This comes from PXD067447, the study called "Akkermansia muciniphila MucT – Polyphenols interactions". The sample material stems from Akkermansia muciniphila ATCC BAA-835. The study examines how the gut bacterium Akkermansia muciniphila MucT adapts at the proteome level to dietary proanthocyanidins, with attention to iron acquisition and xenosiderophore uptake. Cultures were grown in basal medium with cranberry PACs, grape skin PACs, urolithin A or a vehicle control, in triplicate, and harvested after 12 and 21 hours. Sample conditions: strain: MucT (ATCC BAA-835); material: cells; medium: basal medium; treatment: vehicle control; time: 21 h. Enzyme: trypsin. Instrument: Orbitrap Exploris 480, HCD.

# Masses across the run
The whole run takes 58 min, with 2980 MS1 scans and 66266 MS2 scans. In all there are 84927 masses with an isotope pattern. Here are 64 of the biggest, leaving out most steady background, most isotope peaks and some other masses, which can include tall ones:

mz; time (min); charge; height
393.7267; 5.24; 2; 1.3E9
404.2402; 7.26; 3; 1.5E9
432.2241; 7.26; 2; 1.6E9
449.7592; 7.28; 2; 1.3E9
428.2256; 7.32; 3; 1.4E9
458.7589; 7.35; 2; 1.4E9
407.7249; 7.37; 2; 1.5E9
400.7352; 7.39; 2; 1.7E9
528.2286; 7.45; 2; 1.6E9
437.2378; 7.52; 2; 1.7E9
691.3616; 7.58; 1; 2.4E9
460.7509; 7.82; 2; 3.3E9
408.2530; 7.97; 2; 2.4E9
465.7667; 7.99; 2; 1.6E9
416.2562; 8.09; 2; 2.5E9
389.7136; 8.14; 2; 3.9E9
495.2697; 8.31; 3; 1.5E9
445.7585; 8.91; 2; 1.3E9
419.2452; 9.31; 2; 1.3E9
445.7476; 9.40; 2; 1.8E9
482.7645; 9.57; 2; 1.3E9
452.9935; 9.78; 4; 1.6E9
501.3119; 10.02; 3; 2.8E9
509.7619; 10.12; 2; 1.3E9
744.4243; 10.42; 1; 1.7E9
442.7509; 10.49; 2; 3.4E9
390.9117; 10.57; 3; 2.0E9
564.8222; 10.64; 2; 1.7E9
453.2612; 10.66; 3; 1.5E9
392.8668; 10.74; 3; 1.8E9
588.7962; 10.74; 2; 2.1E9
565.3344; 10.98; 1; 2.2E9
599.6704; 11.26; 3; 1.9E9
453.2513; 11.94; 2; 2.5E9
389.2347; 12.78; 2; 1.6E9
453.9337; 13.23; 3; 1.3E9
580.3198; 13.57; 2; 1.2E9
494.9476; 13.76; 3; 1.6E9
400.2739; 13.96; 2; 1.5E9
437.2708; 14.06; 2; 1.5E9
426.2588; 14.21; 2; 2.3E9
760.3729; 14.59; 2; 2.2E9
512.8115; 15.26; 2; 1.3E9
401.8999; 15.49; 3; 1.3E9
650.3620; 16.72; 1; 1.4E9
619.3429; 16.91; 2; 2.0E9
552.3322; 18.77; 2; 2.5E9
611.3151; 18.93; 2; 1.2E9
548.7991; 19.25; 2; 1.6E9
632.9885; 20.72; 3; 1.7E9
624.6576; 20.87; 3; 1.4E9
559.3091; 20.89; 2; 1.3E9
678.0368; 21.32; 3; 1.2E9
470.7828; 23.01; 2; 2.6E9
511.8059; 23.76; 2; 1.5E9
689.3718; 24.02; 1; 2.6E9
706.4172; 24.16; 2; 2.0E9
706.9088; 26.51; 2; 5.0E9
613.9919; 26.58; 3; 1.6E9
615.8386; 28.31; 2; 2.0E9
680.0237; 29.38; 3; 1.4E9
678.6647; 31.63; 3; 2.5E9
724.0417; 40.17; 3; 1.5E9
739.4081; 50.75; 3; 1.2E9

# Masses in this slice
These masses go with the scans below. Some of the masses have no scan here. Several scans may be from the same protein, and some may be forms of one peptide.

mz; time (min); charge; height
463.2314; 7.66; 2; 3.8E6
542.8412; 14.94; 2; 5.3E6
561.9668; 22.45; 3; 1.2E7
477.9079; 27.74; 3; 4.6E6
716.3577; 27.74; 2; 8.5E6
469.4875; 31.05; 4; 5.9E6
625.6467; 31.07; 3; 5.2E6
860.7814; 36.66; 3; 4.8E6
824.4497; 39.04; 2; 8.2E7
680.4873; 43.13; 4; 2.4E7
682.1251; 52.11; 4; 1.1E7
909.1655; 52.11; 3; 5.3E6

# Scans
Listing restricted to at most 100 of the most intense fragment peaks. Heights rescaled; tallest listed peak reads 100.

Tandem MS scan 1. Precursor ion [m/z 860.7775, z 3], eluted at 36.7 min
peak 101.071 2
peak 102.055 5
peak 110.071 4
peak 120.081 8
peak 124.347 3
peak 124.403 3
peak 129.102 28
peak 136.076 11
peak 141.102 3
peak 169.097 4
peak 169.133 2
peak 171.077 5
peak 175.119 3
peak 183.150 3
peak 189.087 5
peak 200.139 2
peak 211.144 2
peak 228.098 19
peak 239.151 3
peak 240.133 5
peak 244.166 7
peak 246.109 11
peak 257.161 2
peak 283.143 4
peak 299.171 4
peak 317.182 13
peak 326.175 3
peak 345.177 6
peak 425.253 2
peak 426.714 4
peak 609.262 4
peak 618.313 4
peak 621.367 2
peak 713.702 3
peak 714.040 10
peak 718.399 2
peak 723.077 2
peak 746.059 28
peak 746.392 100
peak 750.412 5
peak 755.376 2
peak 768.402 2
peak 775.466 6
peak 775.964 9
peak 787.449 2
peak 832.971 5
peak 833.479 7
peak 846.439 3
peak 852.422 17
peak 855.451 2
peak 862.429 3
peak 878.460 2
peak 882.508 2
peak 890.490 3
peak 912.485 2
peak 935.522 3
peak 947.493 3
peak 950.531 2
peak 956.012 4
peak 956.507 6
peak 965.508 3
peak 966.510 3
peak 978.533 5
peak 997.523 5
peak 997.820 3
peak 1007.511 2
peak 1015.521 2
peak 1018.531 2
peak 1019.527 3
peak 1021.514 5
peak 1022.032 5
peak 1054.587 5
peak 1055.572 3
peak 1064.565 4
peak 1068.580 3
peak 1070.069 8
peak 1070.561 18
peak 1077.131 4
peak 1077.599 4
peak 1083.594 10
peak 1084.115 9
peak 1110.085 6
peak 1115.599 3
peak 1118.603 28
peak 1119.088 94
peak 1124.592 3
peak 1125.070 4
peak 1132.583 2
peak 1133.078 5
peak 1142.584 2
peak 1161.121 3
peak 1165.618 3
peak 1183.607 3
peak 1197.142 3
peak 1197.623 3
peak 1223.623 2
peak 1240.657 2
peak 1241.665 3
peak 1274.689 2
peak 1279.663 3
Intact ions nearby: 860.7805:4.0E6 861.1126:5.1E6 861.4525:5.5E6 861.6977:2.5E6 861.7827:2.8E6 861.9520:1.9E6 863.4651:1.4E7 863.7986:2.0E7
Proposed peptides:
1. STGVPPMMDDAGLGDRGLIVVVQPR (0.90)
From: Helicase ATP-dependent domain protein (Amuc_1633, B2UM09)
Assigned peaks:
b3-H2O	228.098
a4	317.182
b3	246.109
y15^2 M+1	775.964
y20^2	1070.069
y16^2 M+1	833.479
b4	345.177
y18^2 M+1	956.507
y15^2	775.466
b2-H2O	171.077
b2	189.087
y16^2	832.971
y18^2	956.012
y17^2	890.490
y18-NH3^2	947.493
y1	175.119
imm(Q)	101.071

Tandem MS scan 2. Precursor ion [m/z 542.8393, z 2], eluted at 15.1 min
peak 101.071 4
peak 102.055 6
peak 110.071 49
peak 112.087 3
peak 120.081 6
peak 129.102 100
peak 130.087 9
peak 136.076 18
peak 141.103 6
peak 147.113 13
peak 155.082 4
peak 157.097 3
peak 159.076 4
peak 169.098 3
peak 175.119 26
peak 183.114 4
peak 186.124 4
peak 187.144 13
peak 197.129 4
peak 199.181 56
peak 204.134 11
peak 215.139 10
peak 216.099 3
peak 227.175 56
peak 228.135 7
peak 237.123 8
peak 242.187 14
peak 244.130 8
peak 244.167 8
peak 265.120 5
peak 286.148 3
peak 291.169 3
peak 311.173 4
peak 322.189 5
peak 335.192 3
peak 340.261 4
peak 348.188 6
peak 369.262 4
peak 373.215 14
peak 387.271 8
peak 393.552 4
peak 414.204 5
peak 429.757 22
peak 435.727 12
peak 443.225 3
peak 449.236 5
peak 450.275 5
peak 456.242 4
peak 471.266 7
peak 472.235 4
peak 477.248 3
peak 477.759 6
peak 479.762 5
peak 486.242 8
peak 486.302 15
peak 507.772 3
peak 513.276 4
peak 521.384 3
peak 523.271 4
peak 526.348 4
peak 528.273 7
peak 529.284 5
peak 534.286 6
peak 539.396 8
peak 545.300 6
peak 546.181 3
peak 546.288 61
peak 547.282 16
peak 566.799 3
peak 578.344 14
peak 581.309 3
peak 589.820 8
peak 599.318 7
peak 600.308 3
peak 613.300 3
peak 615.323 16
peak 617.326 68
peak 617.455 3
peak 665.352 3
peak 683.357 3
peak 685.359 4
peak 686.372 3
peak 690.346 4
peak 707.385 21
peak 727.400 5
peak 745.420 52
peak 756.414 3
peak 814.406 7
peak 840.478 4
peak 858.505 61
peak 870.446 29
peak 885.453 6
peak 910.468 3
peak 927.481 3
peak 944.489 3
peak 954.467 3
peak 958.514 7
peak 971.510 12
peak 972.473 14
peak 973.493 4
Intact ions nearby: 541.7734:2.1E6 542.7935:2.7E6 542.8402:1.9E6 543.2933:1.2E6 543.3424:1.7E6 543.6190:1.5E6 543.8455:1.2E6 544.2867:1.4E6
Proposed peptides:
1. ILLKAPTGSGK (0.99)
From: Helicase ATP-dependent domain protein (Amuc_1633, B2UM09)
Assigned peaks:
y1-H2O	129.102
y7	617.326
y9	858.505
y6	546.288
b2	227.175
a2	199.181
y8	745.420
y9^2	429.757
y10^2	486.302
int(LK)	242.187
y8^2	373.215
y1	147.113
y2	204.134
y1-NH3	130.087
b5	539.396
y6-H2O	528.273
y7-H2O	599.318
int(AP-CO)	141.103
y4	348.188
y5	449.236
y2-H2O	186.124
b3	340.261
int(TG)	159.076
int(AP)	169.098
b5-H2O	521.384
y3	291.169

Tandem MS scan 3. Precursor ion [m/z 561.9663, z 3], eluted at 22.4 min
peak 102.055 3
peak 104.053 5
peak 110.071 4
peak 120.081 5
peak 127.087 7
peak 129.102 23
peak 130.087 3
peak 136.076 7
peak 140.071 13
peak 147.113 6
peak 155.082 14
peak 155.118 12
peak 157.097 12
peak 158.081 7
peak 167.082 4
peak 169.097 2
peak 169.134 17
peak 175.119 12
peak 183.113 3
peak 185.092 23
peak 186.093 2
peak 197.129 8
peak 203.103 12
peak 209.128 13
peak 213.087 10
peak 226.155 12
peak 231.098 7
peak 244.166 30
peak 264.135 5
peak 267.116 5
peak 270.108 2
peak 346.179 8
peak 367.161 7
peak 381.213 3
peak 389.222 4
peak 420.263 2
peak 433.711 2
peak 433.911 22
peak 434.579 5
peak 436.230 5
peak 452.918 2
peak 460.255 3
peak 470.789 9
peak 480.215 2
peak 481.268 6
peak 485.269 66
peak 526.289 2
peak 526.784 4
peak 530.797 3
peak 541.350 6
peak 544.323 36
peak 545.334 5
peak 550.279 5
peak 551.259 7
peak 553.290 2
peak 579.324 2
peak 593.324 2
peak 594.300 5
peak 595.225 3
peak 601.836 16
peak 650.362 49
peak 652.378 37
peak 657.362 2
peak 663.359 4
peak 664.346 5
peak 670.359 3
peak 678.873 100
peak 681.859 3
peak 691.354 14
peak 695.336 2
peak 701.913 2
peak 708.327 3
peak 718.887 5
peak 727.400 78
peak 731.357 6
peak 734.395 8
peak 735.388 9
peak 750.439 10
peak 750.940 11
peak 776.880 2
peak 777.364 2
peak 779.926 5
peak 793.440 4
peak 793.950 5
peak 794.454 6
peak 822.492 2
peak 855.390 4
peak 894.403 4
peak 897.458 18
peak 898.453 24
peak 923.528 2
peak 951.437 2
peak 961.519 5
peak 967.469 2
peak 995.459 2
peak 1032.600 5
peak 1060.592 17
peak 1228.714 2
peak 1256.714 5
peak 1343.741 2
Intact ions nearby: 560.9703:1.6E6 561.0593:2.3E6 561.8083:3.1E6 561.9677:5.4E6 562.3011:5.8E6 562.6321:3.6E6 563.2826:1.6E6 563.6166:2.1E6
Proposed peptides:
1. ETPGPDFTAARPAVVR (0.99)
From: Helicase ATP-dependent domain protein (Amuc_1633, B2UM09)
Assigned peaks:
y13^2	678.873
y14^2	727.400
y14^3	485.269
y12^2	650.362
y10^2	544.323
y11^2	601.836
a2	203.103
y1	175.119
b2-H2O	213.087
y9^2	470.789
b4-H2O	367.161
b2	231.098
y5	541.350
y14-NH3^2	718.887
imm(F)	120.081
a1	102.055
y13-NH3^2	670.359
y8^2	420.263
y8-NH3	822.492
int(GPD)	270.108
y13^3	452.918
y11-NH3^2	593.324

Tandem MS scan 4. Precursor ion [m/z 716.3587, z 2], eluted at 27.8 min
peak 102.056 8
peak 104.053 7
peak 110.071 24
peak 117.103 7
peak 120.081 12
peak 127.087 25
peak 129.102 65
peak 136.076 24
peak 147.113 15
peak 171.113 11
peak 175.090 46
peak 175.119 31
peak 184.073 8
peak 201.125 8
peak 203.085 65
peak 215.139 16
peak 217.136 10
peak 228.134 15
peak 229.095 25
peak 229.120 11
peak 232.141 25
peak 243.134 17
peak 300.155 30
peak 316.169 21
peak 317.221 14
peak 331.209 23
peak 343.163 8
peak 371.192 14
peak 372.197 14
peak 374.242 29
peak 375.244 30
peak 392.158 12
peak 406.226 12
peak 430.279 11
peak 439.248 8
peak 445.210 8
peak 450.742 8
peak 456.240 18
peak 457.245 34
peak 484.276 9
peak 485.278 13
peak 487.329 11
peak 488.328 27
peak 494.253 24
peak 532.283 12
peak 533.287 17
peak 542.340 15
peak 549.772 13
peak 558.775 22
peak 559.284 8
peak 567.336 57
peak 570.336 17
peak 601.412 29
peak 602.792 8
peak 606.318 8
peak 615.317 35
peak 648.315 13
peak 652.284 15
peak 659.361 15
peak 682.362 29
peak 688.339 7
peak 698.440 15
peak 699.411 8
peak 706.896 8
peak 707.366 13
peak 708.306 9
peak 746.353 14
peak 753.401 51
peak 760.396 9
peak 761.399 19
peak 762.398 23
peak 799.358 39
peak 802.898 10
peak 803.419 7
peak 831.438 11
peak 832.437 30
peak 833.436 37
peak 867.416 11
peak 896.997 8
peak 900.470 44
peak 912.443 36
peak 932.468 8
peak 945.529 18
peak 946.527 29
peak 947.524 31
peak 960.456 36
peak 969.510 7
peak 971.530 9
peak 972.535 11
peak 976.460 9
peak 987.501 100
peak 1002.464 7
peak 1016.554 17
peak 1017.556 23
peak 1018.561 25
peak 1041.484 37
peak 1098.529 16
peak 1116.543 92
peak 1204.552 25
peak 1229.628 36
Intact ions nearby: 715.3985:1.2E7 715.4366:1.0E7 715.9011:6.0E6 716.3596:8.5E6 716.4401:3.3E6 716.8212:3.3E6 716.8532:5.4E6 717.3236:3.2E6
Proposed peptides:
1. AMIESFADHVGVR (0.99)
From: Helicase ATP-dependent domain protein (Amuc_1633, B2UM09)
Assigned peaks:
y9	987.501
y10	1116.543
b2	203.085
y5	567.336
y7	753.401
a2	175.090
y8	900.470
y11	1229.628
y11^2	615.317
y1	175.119
y6	682.362
imm(H)	110.071
y9^2	494.253
y3	331.209
y10^2	558.775
b3	316.169
y10-H2O	1098.529
y10-H2O^2	549.772
imm(F)	120.081
y4	430.279
b4	445.210
imm(E)	102.056
y11-H2O^2	606.318
y8^2	450.742
imm(M)	104.053

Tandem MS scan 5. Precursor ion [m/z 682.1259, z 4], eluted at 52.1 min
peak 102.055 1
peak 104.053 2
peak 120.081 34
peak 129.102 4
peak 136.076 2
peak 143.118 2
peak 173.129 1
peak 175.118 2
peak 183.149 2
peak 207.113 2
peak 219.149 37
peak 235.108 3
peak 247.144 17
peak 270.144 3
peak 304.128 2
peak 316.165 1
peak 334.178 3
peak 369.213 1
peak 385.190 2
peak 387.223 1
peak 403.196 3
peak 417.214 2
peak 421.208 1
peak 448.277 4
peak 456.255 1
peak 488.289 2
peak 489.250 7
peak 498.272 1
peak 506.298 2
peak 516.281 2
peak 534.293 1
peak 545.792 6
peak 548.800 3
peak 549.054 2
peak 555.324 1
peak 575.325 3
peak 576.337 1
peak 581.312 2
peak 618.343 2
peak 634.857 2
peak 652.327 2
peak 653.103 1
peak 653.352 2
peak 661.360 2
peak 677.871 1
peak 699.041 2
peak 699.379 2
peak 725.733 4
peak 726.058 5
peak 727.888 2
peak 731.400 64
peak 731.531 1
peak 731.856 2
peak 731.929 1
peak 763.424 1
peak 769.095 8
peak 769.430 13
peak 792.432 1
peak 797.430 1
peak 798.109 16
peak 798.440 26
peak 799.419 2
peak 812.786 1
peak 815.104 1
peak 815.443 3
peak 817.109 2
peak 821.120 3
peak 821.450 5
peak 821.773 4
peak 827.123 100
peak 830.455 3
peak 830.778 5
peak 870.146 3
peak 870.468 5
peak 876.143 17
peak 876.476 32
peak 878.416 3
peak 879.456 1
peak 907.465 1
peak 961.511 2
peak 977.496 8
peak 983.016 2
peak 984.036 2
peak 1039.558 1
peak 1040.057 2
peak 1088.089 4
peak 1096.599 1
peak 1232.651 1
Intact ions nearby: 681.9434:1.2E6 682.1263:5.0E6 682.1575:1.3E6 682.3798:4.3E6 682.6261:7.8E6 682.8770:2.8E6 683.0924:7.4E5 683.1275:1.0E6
Proposed peptides:
1. VFSSLPIEEIRGELMEALRVPSPR (0.99)
From: Helicase ATP-dependent domain protein (Amuc_1633, B2UM09)
Assigned peaks:
y22^3	827.123
y19^3	731.400
a2	219.149
imm(F)	120.081
y23^3 M+1	876.476
y21^3 M+1	798.440
y23^3	876.143
b2	247.144
y21^3	798.109
y20^3 M+1	769.430
y20^3	769.095
y19-NH3^2	1088.089
y8^2	448.277
b4-H2O	403.196
y15^3	575.325
b3	334.178
int(FS)	235.108
y12^2	699.379
imm(M)	104.053
a5	506.298
y17-NH3^2	983.016
y11^2	634.857
y16^3	618.343
y18-NH3^2 M+1	1040.057
y13^2	727.888
y1	175.118
b5-H2O	516.281
y17^3	661.360
int(FS-CO)	207.113
y18^3	699.041
p-NH3^4	677.871
y5	555.324
y4	456.255
y18-NH3^2	1039.558
b4	421.208
y14-NH3^2	797.430
b5	534.293
b16-NH3^2	907.465
y19^2	1096.599
imm(E)	102.055
b3-H2O	316.165

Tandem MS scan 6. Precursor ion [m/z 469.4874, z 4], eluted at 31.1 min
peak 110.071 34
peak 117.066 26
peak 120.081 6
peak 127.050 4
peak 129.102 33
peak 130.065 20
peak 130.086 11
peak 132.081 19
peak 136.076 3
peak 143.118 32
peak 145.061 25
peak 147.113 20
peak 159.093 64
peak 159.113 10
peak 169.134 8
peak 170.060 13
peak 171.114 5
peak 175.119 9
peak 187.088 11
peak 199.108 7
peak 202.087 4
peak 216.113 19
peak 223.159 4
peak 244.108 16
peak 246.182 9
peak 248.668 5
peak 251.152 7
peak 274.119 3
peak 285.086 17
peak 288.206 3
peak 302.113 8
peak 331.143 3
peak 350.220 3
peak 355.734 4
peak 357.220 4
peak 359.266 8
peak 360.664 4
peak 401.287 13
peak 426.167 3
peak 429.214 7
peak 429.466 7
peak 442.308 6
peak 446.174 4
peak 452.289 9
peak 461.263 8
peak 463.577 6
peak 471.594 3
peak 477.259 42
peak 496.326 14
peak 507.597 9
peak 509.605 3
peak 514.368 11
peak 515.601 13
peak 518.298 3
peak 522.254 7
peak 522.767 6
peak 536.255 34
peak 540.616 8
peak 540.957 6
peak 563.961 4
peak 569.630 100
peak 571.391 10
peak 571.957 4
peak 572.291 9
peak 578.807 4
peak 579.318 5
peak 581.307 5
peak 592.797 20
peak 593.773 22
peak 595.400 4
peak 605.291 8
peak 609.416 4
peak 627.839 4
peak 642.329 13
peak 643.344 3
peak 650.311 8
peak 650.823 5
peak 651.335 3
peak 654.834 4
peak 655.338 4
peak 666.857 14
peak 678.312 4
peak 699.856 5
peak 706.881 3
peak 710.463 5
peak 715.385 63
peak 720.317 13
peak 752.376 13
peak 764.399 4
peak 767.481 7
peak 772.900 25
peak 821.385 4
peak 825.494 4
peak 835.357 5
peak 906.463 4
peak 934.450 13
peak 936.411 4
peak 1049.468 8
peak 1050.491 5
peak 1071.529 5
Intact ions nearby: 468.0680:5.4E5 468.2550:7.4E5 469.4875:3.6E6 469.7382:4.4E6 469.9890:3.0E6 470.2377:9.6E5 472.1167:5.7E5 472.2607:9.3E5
Proposed peptides:
1. SGWDPYRGMDTLHLVK (0.99)
From: Helicase ATP-dependent domain protein (Amuc_1633, B2UM09)
Assigned peaks:
imm(W)	159.093
y12^2	715.385
y12^3	477.259
imm(H)	110.071
y1-H2O	129.102
a2	117.066
y13^2	772.900
b2	145.061
y1	147.113
y4	496.326
y11^2	666.857
int(PYRGMD)	720.317
y13^3	515.601
y1-NH3	130.086
y2	246.182
int(PYRGM)	605.291
y3	359.266
y6	710.463
y4^2	248.668
y5	609.416
y6^2	355.734
b4	446.174
y13-NH3^2	764.399
y7	825.494
b2-H2O	127.050
b3	331.143
y12-NH3^2	706.881
imm(Y)	136.076
int(HLV)	350.220

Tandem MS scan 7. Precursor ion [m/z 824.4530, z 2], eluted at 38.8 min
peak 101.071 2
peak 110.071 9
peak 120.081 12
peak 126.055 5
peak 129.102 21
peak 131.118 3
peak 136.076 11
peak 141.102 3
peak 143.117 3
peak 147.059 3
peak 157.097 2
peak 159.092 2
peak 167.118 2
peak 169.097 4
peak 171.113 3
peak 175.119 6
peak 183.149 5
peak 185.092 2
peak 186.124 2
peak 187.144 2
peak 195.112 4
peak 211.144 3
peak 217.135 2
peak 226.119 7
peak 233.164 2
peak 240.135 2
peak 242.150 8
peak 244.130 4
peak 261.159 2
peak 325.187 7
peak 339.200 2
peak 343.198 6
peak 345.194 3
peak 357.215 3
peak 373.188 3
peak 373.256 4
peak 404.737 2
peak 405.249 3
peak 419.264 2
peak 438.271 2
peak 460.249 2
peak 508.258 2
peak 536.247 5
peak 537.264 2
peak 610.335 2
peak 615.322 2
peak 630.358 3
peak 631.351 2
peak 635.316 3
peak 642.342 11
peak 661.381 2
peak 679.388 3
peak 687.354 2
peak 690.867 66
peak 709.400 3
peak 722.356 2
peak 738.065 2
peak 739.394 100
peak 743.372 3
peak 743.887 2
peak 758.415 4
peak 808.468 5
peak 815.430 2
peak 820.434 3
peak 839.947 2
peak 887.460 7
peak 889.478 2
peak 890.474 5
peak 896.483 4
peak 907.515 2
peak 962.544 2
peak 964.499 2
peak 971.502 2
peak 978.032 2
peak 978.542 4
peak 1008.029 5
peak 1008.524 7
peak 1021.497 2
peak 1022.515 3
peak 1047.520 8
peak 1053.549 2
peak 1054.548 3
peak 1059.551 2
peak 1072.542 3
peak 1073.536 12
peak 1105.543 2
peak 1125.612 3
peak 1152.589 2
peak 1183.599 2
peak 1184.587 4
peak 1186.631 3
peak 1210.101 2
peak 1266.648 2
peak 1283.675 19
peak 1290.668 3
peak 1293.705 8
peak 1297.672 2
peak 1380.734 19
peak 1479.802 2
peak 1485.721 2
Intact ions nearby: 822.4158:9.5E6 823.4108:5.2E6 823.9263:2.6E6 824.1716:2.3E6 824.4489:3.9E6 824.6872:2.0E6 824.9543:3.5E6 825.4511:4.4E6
Proposed peptides:
1. VAPPPIWEQAADVVR (0.90)
From: Helicase ATP-dependent domain protein (Amuc_1633, B2UM09)
Assigned peaks:
y13^2	739.394
y12^2	690.867
y11	1283.675
y12	1380.734
y9	1073.536
y11^2	642.342
y8	887.460
y1	175.119
int(PI-CO)	183.149
b8	890.474
y7	758.415
y3	373.256
int(PP)	195.112
int(AP)	169.097
int(PPPI)	405.249
int(AP-CO)	141.102
b2	171.113
y10	1186.631
int(PI)	211.144
b10-NH3	1072.542
y6	630.358
a2	143.117
imm(Q)	101.071
imm(W)	159.092
int(PP-CO)	167.118
y11-NH3	1266.648
Likely interfering peptide: LQTLPAGFYVSPAYSTLLEGSKK [z=3] - b2 242.150, b3 343.198, y4 419.264, y10 1125.612, y12 1293.705, y14 1479.802

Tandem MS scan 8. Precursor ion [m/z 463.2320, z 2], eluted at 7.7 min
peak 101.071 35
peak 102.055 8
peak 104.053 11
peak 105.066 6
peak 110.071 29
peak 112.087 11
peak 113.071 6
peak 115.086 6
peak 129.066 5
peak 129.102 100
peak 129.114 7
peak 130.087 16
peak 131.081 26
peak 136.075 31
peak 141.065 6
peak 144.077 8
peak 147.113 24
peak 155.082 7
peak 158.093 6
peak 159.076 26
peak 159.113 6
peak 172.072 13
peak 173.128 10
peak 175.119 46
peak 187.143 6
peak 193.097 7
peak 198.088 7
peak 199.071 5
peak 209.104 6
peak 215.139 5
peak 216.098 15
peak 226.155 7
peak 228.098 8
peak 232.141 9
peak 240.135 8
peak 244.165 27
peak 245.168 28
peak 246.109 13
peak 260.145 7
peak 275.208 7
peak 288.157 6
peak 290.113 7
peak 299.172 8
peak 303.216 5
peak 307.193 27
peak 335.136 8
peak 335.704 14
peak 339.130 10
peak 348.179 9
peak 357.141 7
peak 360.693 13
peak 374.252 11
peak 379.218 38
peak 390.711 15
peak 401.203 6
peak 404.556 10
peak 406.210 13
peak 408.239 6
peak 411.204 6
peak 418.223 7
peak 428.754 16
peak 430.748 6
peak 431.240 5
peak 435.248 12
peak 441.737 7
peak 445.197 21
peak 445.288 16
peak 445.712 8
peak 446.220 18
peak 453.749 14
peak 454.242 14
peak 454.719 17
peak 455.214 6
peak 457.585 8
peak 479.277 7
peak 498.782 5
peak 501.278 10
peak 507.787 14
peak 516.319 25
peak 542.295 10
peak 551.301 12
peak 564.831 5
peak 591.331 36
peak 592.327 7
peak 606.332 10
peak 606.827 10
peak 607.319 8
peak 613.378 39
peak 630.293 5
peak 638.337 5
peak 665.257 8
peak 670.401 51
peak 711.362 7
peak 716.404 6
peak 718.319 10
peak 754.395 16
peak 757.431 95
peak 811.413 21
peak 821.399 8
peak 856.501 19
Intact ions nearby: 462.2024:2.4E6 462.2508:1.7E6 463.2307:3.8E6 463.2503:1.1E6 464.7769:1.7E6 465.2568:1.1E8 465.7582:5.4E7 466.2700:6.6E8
Proposed peptides:
1. NGYGQMKK (0.98)
From: Helicase ATP-dependent domain protein (Amuc_1633, B2UM09)
Assigned peaks:
y1-H2O	129.102
y5	591.331
imm(Q)	101.071
imm(Y)	136.075
y1	147.113
y7	811.413
p-NH3^2	454.719
y1-NH3	130.087
y6	754.395
y7^2	406.210
b2	172.072
imm(M)	104.053
b3	335.136
a2	144.077
y2	275.208

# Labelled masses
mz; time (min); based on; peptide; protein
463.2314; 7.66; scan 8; NGYGQMKK; Helicase ATP-dependent domain protein (B2UM09)
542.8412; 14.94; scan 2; ILLKAPTGSGK; Helicase ATP-dependent domain protein (B2UM09)
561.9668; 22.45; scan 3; ETPGPDFTAARPAVVR; Helicase ATP-dependent domain protein (B2UM09)
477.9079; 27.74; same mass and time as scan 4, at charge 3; AMIESFADHVGVR; Helicase ATP-dependent domain protein (B2UM09)
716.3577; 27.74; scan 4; AMIESFADHVGVR; Helicase ATP-dependent domain protein (B2UM09)
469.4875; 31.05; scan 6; SGWDPYRGMDTLHLVK; Helicase ATP-dependent domain protein (B2UM09)
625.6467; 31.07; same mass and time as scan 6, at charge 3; SGWDPYRGMDTLHLVK; Helicase ATP-dependent domain protein (B2UM09)
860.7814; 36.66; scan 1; STGVPPMMDDAGLGDRGLIVVVQPR; Helicase ATP-dependent domain protein (B2UM09)
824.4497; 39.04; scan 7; VAPPPIWEQAADVVR; Helicase ATP-dependent domain protein (B2UM09)
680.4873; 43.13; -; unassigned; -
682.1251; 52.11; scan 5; VFSSLPIEEIRGELMEALRVPSPR; Helicase ATP-dependent domain protein (B2UM09)
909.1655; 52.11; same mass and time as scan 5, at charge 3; VFSSLPIEEIRGELMEALRVPSPR; Helicase ATP-dependent domain protein (B2UM09)

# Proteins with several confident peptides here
- Scans 1, 2, 3, 4, 5, 6, 7 and 8: 8 peptides of Helicase ATP-dependent domain protein (Amuc_1633, B2UM09). These scans cover residues 2-61, 205-219, 310-325, 533-561 and 830-837 of its 861 residues.